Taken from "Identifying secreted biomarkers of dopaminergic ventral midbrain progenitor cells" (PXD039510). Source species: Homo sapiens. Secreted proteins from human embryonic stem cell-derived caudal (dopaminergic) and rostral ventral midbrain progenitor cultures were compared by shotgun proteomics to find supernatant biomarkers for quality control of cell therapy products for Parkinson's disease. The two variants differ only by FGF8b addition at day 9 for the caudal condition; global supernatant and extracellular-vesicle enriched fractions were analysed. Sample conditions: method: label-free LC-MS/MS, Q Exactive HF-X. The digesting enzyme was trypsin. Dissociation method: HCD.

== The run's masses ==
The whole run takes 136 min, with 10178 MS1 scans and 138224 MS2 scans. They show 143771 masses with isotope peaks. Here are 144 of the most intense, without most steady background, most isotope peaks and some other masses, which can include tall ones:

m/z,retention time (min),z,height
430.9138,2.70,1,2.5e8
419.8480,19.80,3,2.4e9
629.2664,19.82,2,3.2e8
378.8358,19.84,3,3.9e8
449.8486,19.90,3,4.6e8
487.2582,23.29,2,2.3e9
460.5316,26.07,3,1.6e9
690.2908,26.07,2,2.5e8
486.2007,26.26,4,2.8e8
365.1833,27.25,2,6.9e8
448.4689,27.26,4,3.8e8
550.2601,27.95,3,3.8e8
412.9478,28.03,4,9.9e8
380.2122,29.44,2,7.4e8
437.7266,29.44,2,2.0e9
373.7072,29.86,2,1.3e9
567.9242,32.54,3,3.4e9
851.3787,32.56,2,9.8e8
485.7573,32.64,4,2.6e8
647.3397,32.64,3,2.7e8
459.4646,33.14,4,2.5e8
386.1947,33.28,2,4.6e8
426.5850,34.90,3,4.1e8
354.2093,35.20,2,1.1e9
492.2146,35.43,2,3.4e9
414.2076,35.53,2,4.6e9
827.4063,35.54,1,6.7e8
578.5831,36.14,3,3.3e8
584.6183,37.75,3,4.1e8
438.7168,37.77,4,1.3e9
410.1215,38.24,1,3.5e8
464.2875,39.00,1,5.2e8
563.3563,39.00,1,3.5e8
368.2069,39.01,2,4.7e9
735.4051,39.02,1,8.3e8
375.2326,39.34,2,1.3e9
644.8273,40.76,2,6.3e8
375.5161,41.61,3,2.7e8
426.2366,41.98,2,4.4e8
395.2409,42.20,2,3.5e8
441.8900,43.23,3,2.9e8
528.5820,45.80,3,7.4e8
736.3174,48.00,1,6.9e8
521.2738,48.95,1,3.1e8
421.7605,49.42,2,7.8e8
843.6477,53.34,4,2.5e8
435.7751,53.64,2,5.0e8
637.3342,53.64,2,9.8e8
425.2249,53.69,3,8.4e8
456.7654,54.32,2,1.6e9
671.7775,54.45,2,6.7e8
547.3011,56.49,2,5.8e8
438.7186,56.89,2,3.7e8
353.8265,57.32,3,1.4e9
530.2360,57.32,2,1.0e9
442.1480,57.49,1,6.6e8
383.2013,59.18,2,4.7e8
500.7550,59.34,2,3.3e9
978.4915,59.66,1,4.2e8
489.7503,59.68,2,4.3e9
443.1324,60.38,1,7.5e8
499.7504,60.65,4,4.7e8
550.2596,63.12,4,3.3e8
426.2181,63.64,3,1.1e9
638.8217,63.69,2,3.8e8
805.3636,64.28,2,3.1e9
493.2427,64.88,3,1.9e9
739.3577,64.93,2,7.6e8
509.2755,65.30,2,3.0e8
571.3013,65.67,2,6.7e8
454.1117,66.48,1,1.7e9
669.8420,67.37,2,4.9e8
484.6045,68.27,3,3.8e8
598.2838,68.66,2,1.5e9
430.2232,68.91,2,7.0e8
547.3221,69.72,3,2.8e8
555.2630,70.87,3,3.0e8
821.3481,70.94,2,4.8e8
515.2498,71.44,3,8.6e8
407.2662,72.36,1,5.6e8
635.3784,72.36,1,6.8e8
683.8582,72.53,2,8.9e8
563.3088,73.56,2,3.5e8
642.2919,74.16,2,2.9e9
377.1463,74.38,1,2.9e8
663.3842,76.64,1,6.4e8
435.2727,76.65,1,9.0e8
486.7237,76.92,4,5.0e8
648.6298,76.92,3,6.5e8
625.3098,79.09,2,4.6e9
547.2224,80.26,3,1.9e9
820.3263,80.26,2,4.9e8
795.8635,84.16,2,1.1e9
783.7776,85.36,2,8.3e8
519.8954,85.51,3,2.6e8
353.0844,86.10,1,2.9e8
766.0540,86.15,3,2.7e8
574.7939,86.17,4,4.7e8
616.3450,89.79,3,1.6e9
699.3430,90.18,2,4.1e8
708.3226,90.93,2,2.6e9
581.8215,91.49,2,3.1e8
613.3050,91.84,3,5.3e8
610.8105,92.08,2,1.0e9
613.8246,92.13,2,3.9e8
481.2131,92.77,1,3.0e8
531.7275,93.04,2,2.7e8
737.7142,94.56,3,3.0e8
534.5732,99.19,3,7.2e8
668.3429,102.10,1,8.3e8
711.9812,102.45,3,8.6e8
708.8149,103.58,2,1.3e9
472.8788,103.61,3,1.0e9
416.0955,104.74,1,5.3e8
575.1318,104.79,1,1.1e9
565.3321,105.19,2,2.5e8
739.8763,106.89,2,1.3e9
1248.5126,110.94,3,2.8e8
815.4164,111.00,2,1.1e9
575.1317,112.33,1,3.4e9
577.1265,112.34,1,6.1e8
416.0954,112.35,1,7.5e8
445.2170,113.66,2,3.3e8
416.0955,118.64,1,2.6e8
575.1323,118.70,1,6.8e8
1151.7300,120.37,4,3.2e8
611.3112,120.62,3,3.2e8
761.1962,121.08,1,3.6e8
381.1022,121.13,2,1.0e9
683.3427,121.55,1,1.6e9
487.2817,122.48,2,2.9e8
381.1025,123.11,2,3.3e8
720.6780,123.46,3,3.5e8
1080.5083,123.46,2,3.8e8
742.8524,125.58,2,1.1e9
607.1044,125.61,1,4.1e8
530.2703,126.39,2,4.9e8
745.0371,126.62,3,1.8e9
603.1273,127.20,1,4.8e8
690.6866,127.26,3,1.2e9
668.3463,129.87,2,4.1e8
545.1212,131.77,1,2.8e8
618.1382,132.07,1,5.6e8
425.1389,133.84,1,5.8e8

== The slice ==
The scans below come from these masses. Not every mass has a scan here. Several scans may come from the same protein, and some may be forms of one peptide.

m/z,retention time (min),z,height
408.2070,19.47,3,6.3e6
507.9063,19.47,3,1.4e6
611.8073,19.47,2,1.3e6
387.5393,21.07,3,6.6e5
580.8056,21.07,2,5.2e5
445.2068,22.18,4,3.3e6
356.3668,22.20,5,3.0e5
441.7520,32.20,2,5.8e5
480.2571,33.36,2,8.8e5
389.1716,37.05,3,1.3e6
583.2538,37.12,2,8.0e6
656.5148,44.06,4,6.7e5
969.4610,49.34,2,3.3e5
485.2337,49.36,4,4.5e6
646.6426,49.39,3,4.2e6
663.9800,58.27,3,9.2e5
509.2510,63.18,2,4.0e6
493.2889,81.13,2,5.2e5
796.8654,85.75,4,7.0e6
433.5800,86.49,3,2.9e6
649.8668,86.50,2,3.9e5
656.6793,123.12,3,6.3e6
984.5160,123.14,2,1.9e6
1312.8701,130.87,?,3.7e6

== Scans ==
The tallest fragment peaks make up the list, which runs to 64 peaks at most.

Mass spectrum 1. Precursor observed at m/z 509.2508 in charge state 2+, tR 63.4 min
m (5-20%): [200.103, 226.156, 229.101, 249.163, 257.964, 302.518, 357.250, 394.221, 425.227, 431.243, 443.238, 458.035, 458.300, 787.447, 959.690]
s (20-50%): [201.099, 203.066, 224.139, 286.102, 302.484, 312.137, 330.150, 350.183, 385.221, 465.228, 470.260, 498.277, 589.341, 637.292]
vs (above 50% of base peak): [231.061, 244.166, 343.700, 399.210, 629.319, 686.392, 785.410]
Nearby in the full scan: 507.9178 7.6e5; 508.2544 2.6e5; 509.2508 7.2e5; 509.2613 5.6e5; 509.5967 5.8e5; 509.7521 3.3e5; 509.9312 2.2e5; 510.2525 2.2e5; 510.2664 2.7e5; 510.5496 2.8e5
Best match: DDTPMTLPK [0.99]
Source protein: Amyloid beta precursor like protein 1 (APLP1, P51693)
Fragment ions: 203.066 is a(2) | 226.156 is y(2)-H2O | 231.061 is b(2) | 244.166 is y(2) | 312.137 is int TPM-H2O | 330.150 is int TPM | 343.700 is y(6)^2+ | 357.250 is y(3) | 385.221 is y(7)-H2O^2+ | 394.221 is y(7)^2+ | 458.300 is y(4) | 589.341 is y(5) | 686.392 is y(6) | 787.447 is y(7)
Likely also present: LAQANGWGVMVSHR/3 at m/z 509.26, with 399.210 is y(3) | 498.277 is y(4) | 629.319 is y(5) | 785.410 is y(7)

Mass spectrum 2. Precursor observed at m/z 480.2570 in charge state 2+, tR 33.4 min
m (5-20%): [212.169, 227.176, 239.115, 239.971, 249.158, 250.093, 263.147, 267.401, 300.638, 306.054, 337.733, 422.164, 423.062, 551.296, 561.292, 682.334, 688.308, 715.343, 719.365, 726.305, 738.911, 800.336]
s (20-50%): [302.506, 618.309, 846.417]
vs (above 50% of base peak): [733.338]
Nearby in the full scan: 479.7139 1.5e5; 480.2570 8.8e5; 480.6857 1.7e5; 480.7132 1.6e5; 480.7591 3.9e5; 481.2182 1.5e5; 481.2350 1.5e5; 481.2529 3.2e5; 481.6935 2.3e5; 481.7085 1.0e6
Best match: LLDGPSTEK [0.99]
Source protein: Transcription elongation factor A protein 1 (TCEA1, P23193)
Fragment ions: 227.176 is b(2) | 561.292 is y(5) | 618.309 is y(6) | 733.338 is y(7) | 846.417 is y(8)

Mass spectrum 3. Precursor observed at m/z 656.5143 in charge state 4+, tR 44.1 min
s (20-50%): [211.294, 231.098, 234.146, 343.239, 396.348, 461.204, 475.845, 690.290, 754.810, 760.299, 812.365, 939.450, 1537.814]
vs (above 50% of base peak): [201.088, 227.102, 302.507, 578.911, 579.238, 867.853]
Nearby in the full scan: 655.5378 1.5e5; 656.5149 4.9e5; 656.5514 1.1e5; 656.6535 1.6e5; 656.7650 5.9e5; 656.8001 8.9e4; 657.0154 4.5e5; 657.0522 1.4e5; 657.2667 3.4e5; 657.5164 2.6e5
Best match: AETEEAEEPEEDGEEHVC(+119.00)VSASK [0.35]; other [0.65]
Source protein: Microtubule-associated protein 1B (MAP1B, P46821), if the peptide is right
Fragment ions: 201.088 is b(2) | 227.102 is int EP | 231.098 is int ET | 234.146 is y(2) | 578.911 is y(15)^3+ | 690.290 is y(12)^2+ | 754.810 is y(13)^2+ | 760.299 is b(7) | 812.365 is y(7) | 867.853 is y(15)^2+

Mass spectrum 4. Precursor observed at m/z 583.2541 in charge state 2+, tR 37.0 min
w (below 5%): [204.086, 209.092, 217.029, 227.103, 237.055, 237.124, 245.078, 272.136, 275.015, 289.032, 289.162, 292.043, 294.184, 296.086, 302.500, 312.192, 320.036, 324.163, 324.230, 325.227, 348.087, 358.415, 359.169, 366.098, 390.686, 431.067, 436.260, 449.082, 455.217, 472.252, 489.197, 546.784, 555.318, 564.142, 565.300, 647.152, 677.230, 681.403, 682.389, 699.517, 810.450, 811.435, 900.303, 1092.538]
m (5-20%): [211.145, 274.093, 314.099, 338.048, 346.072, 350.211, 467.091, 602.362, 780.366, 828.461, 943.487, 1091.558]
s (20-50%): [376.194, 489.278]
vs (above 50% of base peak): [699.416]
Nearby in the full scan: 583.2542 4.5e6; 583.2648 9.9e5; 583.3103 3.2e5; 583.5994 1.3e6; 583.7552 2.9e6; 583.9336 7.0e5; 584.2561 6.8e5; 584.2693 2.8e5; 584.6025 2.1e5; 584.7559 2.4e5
Best match: C(+119.00)DEPILSNR [0.90]
Source protein: Phosphatidylethanolamine-binding protein 1 (PEBP1, P30086)
Fragment ions: 209.092 is int EP-H2O | 211.145 is int PI | 227.103 is int EP | 245.078 is int DE | 272.136 is y(2)-NH3 | 289.162 is y(2) | 320.036 is b(2)-H2O | 324.230 is int PIL | 338.048 is b(2) | 350.211 is y(6)^2+ | 359.169 is y(3)-NH3 | 376.194 is y(3) | 449.082 is b(3)-H2O | 455.217 is int DEPI | 467.091 is b(3) | 489.278 is y(4) | 564.142 is b(4) | 602.362 is y(5) | 677.230 is b(5) | 681.403 is y(6)-H2O | 682.389 is y(6)-NH3 | 699.416 is y(6) | 810.450 is y(7)-H2O | 811.435 is y(7)-NH3 | 828.461 is y(7) | 943.487 is y(8)

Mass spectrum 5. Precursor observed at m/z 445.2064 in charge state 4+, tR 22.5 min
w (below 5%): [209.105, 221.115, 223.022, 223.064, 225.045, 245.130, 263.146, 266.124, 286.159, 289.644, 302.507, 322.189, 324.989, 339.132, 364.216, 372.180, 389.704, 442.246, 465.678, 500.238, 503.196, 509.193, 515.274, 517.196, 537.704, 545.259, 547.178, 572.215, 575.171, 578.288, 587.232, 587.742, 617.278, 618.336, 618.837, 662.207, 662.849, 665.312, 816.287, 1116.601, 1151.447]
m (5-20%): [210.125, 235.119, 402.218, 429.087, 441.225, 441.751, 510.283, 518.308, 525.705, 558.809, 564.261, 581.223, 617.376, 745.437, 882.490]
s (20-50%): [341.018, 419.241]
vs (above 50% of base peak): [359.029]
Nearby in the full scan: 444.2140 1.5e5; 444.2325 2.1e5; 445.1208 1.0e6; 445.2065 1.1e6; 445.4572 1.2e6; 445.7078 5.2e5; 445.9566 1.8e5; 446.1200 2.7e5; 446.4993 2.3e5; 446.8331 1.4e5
Best match: SGSC(+119.00)AHPHHQVVPFR [0.85]; other [0.15]
Source protein: Amyloid beta precursor like protein 1 (APLP1, P51693)
Fragment ions: 210.125 is y(3)^2+ | 322.189 is y(2) | 372.180 is int HPH | 402.218 is y(3)-NH3 | 419.241 is y(3) | 441.751 is y(7)^2+ | 442.246 is y(11)^3+ | 500.238 is int PHHQ | 510.283 is y(8)^2+ | 517.196 is b(9)^2+ | 518.308 is y(4) | 545.259 is y(13)^3+ | 558.809 is y(9)^2+ | 564.261 is y(14)^3+ | 572.215 is b(10)-H2O^2+ | 581.223 is b(10)^2+ | 617.376 is y(5) | 662.207 is b(6) | 662.849 is y(11)^2+ | 745.437 is y(6) | 882.490 is y(7) | 1116.601 is y(9)

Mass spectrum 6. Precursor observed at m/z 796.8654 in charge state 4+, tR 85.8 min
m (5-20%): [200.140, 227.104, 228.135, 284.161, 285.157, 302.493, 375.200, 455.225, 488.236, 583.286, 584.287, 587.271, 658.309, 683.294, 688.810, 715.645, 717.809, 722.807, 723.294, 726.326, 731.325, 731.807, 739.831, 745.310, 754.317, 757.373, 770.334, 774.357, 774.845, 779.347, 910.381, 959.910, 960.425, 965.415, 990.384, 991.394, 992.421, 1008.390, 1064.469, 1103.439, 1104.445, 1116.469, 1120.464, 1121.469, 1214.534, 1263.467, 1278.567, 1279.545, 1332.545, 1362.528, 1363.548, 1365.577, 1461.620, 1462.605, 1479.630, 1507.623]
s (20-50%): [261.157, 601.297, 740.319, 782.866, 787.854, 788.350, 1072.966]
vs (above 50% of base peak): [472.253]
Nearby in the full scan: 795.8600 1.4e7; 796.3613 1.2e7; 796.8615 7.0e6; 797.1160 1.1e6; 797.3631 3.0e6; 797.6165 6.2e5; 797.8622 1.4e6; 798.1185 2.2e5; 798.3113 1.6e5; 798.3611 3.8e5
Best match: VSAEAEVAPVSPEVTQEVVEEHC(+119.00)ASPEDK [0.35]; other [0.65]
Source protein: Microtubule-associated protein 1B (MAP1B, P46821), if the peptide is right
Fragment ions: 488.236 is y(4) | 587.271 is b(6) | 683.294 is y(17)^3+ | 715.645 is y(18)^3+ | 757.373 is b(8) | 910.381 is y(15)^2+ | 959.910 is y(16)^2+ | 1072.966 is y(18)^2+ | 1116.469 is y(19)^2+ | 1214.534 is y(21)^2+ | 1263.467 is y(10) | 1362.528 is y(11) | 1461.620 is y(12)

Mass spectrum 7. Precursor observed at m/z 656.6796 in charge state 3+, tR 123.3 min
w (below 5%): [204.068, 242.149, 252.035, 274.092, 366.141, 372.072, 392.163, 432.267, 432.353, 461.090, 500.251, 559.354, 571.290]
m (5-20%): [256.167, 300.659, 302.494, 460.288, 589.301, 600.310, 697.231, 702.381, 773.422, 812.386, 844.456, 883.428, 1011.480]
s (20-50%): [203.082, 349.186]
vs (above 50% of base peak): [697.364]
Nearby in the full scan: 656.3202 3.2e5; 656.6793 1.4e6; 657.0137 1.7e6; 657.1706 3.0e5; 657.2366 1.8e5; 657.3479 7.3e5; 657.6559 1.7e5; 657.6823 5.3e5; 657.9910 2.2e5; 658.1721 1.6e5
Best match: AALEGFLAALQADPPQAER [0.99]
Source protein: Amyloid beta precursor like protein 1 (APLP1, P51693)
Fragment ions: 242.149 is int LQ | 256.167 is b(3) | 300.659 is y(5)^2+ | 349.186 is y(6)^2+ | 571.290 is b(6)-H2O | 589.301 is b(6) | 600.310 is y(5) | 697.364 is y(6) | 702.381 is b(7) | 773.422 is b(8) | 812.386 is y(7) | 844.456 is b(9) | 883.428 is y(8) | 1011.480 is y(9)

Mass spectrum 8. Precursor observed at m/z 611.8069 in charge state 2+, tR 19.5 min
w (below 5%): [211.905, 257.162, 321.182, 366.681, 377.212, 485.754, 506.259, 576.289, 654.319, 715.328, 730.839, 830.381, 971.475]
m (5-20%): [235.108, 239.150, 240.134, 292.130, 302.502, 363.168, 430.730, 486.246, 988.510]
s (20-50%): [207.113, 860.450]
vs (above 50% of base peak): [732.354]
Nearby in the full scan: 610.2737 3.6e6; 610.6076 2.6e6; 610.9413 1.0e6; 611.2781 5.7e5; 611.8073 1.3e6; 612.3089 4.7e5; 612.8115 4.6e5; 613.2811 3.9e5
Best match: AYQKPEETTR [0.99]
Source protein: Microtubule-associated protein 1B (MAP1B, P46821)
Fragment ions: 207.113 is a(2) | 235.108 is b(2) | 257.162 is int QK | 292.130 is int YQ | 363.168 is b(3) | 366.681 is y(6)^2+ | 377.212 is y(3) | 430.730 is y(7)^2+ | 485.754 is y(8)-H2O^2+ | 486.246 is y(8)-NH3^2+ | 506.259 is y(4) | 576.289 is y(9)^2+ | 715.328 is y(6)-NH3 | 732.354 is y(6) | 860.450 is y(7) | 971.475 is y(8)-NH3 | 988.510 is y(8)

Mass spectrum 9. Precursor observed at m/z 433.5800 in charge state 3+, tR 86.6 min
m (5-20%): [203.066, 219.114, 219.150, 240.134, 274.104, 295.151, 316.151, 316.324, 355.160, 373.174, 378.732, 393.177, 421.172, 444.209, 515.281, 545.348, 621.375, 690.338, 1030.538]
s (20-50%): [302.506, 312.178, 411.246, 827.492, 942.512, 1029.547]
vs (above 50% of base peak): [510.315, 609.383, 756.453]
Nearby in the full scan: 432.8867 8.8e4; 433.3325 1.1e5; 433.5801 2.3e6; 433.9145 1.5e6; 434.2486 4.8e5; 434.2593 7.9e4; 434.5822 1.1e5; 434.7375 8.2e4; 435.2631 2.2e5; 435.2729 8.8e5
Best match: VGLSDAFVVVHR [0.99]
Source protein: Plexin domain-containing protein 2 (PLXDC2, Q6UX71)
Fragment ions: 203.066 is int SD | 219.114 is int AF | 274.104 is int SDA | 295.151 is y(2)-NH3 | 312.178 is y(2) | 316.151 is int LSD | 373.174 is int GLSD | 378.732 is y(6)^2+ | 411.246 is y(3) | 421.172 is int SDAF | 510.315 is y(4) | 515.281 is y(9)^2+ | 609.383 is y(5) | 756.453 is y(6) | 827.492 is y(7) | 942.512 is y(8) | 1029.547 is y(9)

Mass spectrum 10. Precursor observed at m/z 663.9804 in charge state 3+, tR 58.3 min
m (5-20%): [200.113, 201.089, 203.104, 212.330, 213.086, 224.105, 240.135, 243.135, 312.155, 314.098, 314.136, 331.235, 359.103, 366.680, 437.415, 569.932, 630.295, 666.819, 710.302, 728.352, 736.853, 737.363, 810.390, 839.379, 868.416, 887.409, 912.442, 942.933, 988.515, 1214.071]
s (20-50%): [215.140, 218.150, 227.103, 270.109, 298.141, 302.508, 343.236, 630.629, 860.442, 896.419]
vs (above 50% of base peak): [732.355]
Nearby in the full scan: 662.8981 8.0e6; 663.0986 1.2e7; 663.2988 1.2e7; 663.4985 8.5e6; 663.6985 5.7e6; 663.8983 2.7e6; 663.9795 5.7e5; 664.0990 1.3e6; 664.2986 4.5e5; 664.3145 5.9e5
Compared with scan 8, the neutral mass is about 767.32 Da heavier. Recurring here: that scan's y(6), y(6)^2+, y(7) and y(8).
Best match: TPGDFSYAYQKPEETTR [0.90]
Source protein: Microtubule-associated protein 1B (MAP1B, P46821)
Fragment ions: 270.109 is int PGD | 366.680 is y(6)^2+ | 630.295 is y(16)^3+ | 630.629 is y(16)^3+ M+1 | 728.352 is y(12)-NH3^2+ | 732.355 is y(6) | 736.853 is y(12)^2+ | 810.390 is y(13)^2+ | 860.442 is y(7) | 887.409 is y(15)-H2O^2+ | 896.419 is y(15)^2+ | 988.515 is y(8)

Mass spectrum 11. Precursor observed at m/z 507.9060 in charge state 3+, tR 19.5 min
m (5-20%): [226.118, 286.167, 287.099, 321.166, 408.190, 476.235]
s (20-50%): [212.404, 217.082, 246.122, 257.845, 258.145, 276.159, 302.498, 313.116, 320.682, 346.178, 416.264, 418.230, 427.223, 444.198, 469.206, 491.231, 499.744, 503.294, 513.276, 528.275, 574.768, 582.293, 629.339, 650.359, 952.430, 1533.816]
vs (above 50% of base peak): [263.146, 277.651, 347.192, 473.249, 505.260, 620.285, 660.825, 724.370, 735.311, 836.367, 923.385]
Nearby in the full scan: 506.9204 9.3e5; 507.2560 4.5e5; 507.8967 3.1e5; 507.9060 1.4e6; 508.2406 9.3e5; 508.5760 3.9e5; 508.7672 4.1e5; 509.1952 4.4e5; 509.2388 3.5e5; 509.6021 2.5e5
Best match: LKDNGASTDDSAAEK [0.99]
Source protein: Plexin domain-containing protein 2 (PLXDC2, Q6UX71)
Fragment ions: 258.145 is y(2)-H2O | 276.159 is y(2) | 287.099 is int DNG | 347.192 is y(3) | 418.230 is y(4) | 505.260 is y(5) | 528.275 is b(5) | 582.293 is b(6)-NH3 | 620.285 is y(6) | 735.311 is y(7) | 836.367 is y(8) | 923.385 is y(9)

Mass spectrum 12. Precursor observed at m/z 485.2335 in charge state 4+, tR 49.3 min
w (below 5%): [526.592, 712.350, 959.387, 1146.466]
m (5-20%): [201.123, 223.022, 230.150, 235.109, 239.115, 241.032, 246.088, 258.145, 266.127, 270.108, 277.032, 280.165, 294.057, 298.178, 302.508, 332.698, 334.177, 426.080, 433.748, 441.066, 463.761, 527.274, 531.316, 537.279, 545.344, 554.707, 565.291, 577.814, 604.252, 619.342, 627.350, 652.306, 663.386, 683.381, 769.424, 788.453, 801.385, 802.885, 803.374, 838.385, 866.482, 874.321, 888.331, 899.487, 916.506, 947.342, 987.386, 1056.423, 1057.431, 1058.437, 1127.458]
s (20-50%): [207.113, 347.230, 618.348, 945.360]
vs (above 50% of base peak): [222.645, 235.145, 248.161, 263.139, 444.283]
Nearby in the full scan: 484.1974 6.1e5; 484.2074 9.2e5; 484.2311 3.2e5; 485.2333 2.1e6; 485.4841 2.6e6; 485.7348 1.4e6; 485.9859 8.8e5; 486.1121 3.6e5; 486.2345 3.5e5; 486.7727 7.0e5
Best match: VYAC(+119.00)EVTHQGLSSPVTK [0.85]; other [0.15]
Source protein: Immunoglobulin kappa light chain (P0DOX7) (or a close relative)
Fragment ions: 201.123 is int VT | 207.113 is int YA-CO | 222.645 is y(4)^2+ | 230.150 is y(2)-H2O | 235.109 is int YA | 235.145 is a(2) | 239.115 is int TH | 248.161 is y(2) | 258.145 is int GLS | 263.139 is b(2) | 266.127 is int HQ | 280.165 is int PVT-H2O | 294.057 is int AC(+119.00) | 298.178 is int PVT | 334.177 is b(3) | 347.230 is y(3) | 444.283 is y(4) | 531.316 is y(5) | 577.814 is y(11)^2+ | 604.252 is b(10)^2+ | 618.348 is y(6) | 627.350 is y(12)^2+ | 788.453 is y(8) | 899.487 is y(9)-NH3 | 916.506 is y(9)

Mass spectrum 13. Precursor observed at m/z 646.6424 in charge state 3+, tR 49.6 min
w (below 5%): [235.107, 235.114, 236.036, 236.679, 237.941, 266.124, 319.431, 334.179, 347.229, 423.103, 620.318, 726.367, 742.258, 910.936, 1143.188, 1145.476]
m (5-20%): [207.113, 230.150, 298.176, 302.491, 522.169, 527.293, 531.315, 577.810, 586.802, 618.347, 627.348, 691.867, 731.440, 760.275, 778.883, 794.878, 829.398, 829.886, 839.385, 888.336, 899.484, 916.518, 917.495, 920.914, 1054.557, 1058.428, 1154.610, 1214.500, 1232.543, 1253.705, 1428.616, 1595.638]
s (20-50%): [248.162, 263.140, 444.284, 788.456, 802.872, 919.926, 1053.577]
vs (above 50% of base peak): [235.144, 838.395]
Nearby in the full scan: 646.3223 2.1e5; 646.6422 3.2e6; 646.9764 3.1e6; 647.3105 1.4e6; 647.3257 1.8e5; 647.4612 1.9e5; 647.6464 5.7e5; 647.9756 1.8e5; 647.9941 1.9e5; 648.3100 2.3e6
The same neutral mass as scan 12, in a different charge state and at about the same time. Shared peaks include scan 12's y(3), y(4), y(5), y(6), y(8), y(9), y(11)^2+ and y(12)^2+.
Best match: VYAC(+119.00)EVTHQGLSSPVTK [0.90]
Source protein: Immunoglobulin kappa light chain (P0DOX7) (or a close relative)
Fragment ions: 207.113 is int YA-CO | 230.150 is y(2)-H2O | 235.107 is int YA | 235.144 is a(2) | 248.162 is y(2) | 263.140 is b(2) | 266.124 is int HQ | 298.176 is int PVT | 334.179 is b(3) | 347.229 is y(3) | 423.103 is int AC(+119.00)E | 444.284 is y(4) | 522.169 is int AC(+119.00)EV | 527.293 is y(10)^2+ | 531.315 is y(5) | 577.810 is y(11)^2+ | 618.347 is y(6) | 627.348 is y(12)^2+ | 691.867 is y(13)^2+ | 731.440 is y(7) | 788.456 is y(8) | 802.872 is y(14)^2+ | 829.398 is y(15)-H2O^2+ | 829.886 is y(15)-NH3^2+ | 838.395 is y(15)^2+ | 899.484 is y(9)-NH3 | 910.936 is y(16)-H2O^2+ | 916.518 is y(9) | 919.926 is y(16)^2+ | 1053.577 is y(10) | 1154.610 is y(11) | 1253.705 is y(12)

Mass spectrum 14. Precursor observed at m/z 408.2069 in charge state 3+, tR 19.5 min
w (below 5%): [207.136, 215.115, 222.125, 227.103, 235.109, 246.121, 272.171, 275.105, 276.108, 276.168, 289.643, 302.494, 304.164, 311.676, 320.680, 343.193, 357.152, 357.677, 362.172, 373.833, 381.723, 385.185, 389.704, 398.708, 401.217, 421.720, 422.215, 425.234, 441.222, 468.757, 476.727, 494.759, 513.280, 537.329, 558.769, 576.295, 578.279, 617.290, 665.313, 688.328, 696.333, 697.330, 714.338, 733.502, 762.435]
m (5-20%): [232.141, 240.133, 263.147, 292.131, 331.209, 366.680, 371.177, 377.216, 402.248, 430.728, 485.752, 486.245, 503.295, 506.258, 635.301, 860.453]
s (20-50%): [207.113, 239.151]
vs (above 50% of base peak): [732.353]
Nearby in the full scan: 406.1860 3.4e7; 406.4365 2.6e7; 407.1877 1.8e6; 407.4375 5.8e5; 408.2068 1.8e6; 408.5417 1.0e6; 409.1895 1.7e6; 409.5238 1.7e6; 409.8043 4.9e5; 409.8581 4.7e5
Same neutral mass as scan 8, at another charge and at about the same time. Shared peaks include that scan's b(2), y(3), y(4), y(6), y(6)^2+, y(7), y(7)^2+ and y(9)^2+.
Best match: AYQKPEETTR [0.99]
Source protein: Microtubule-associated protein 1B (MAP1B, P46821)
Fragment ions: 207.113 is a(2) | 227.103 is int PE | 235.109 is b(2) | 276.168 is y(2) | 292.131 is int YQ | 357.677 is y(6)-H2O^2+ | 366.680 is y(6)^2+ | 377.216 is y(3) | 421.720 is y(7)-H2O^2+ | 422.215 is y(7)-NH3^2+ | 430.728 is y(7)^2+ | 485.752 is y(8)-H2O^2+ | 486.245 is y(8)-NH3^2+ | 494.759 is y(8)^2+ | 506.258 is y(4) | 576.295 is y(9)^2+ | 617.290 is y(5)-H2O | 635.301 is y(5) | 714.338 is y(6)-H2O | 732.353 is y(6) | 860.453 is y(7)

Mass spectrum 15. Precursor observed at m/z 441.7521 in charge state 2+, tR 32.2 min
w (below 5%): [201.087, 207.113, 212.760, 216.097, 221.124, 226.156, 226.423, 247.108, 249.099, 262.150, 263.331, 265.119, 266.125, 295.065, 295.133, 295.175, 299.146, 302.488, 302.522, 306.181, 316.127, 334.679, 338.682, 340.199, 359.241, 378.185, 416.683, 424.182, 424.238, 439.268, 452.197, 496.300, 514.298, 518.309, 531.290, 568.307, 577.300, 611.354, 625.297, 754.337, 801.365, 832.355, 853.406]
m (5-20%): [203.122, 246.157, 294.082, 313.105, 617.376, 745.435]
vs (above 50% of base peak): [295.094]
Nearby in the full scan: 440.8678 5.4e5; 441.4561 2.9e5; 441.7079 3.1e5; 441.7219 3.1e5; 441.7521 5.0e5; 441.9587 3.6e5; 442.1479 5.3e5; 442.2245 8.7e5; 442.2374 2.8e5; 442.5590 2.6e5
Best match: HQVVPFR [0.40]; other [0.60]
Source protein: Amyloid beta precursor like protein 1 (APLP1, P51693), if the peptide is right
Fragment ions: 249.099 is b(2)-NH3 | 266.125 is b(2) | 518.309 is y(4) | 617.376 is y(5) | 745.435 is y(6)

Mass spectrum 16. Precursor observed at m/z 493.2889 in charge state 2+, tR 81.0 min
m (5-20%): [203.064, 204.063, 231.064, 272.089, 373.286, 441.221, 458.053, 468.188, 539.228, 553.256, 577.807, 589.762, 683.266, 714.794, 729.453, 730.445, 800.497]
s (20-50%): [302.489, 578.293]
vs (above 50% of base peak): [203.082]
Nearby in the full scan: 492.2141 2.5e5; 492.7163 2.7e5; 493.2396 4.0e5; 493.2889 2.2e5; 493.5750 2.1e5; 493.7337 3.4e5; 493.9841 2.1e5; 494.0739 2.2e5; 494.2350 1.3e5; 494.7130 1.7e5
Best match: NAAGALDLLK [0.85]; other [0.15]
Source protein: Transcription elongation factor A protein 1 (TCEA1, P23193)
Fragment ions: 373.286 is y(3) | 729.453 is y(7) | 800.497 is y(8)

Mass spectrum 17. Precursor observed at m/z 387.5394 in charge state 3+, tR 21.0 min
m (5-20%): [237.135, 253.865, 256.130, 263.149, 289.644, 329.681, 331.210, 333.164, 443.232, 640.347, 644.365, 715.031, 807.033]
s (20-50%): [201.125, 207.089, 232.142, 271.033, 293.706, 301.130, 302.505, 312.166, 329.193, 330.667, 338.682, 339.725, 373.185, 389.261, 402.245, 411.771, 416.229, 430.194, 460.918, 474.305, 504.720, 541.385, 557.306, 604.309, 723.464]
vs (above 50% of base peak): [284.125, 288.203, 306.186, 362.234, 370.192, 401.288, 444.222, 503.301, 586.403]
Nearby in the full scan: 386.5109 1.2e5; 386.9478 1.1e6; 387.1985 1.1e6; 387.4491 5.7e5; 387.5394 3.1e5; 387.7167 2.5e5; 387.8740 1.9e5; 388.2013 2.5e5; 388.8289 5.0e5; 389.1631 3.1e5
Best match: RTDALTSSPGR [0.99]
Source protein: DNA replication licensing factor MCM2 (MCM2, P49736)
Fragment ions: 232.142 is y(2) | 312.166 is y(3)-NH3 | 329.193 is y(3) | 329.681 is b(6)^2+ | 373.185 is b(3) | 416.229 is y(4) | 443.232 is y(9)-H2O^2+ | 444.222 is b(4) | 557.306 is b(5) | 604.309 is y(6) | 640.347 is b(6)-H2O

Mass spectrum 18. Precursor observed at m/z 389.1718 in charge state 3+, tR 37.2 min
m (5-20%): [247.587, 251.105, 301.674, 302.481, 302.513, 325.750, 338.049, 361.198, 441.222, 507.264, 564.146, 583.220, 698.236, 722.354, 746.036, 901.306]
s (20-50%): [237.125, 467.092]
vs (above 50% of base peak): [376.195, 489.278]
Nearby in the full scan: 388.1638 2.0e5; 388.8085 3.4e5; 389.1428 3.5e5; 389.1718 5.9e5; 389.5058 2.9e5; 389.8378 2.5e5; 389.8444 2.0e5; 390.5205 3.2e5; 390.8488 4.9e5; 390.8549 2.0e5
Same neutral mass as scan 4, at another charge and at about the same time. The peaks in common include that scan's b(2), b(3), b(4), y(3) and y(4).
Best match: C(+119.00)DEPILSNR [0.90]
Source protein: Phosphatidylethanolamine-binding protein 1 (PEBP1, P30086)
Fragment ions: 338.049 is b(2) | 376.195 is y(3) | 467.092 is b(3) | 489.278 is y(4) | 564.146 is b(4)

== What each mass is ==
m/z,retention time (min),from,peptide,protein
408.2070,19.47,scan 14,AYQKPEETTR,MAP1B
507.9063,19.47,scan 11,LKDNGASTDDSAAEK,PLXDC2
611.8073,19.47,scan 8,AYQKPEETTR,MAP1B
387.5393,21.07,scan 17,RTDALTSSPGR,MCM2
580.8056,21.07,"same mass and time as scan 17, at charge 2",RTDALTSSPGR,MCM2
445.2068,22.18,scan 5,SGSC(+119.00)AHPHHQVVPFR,APLP1
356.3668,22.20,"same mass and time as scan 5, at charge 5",SGSC(+119.00)AHPHHQVVPFR,APLP1
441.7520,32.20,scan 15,HQVVPFR (only a guess),"APLP1, if the peptide is right"
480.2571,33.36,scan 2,LLDGPSTEK,TCEA1
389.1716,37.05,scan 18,C(+119.00)DEPILSNR,PEBP1
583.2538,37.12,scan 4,C(+119.00)DEPILSNR,PEBP1
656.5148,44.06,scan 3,AETEEAEEPEEDGEEHVC(+119.00)VSASK (only a guess),"MAP1B, if the peptide is right"
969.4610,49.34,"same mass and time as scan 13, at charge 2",VYAC(+119.00)EVTHQGLSSPVTK,Immunoglobulin kappa light chain (P0DOX7) (or a close relative)
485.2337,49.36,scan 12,VYAC(+119.00)EVTHQGLSSPVTK,Immunoglobulin kappa light chain (P0DOX7) (or a close relative)
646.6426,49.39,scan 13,VYAC(+119.00)EVTHQGLSSPVTK,Immunoglobulin kappa light chain (P0DOX7) (or a close relative)
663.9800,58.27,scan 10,TPGDFSYAYQKPEETTR,MAP1B
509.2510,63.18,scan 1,DDTPMTLPK,APLP1
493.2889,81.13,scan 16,NAAGALDLLK,TCEA1
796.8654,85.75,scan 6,VSAEAEVAPVSPEVTQEVVEEHC(+119.00)ASPEDK (only a guess),"MAP1B, if the peptide is right"
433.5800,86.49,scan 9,VGLSDAFVVVHR,PLXDC2
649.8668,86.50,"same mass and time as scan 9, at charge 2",VGLSDAFVVVHR,PLXDC2
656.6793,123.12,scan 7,AALEGFLAALQADPPQAER,APLP1
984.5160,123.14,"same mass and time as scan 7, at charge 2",AALEGFLAALQADPPQAER,APLP1
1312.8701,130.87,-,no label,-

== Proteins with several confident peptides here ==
- Scans 1, 5 and 7: 3 peptides of Amyloid beta precursor like protein 1 (APLP1, P51693). These scans cover residues 125-139, 390-408 and 517-525 of its 650 residues. Scan 15 may belong here too.
- Scans 2 and 16: 2 peptides of Transcription elongation factor A protein 1 (TCEA1, P23193). These scans cover residues 20-29 and 76-84 of its 301 residues.
- Scans 8, 10 and 14: 2 peptides of Microtubule-associated protein 1B (MAP1B, P46821). These scans cover residues 1864-1880 of its 2468 residues. Scans 3 and 6 may belong here too.
- Scans 9 and 11: 2 peptides of Plexin domain-containing protein 2 (PLXDC2, Q6UX71). These scans cover residues 278-289 and 433-447 of its 529 residues.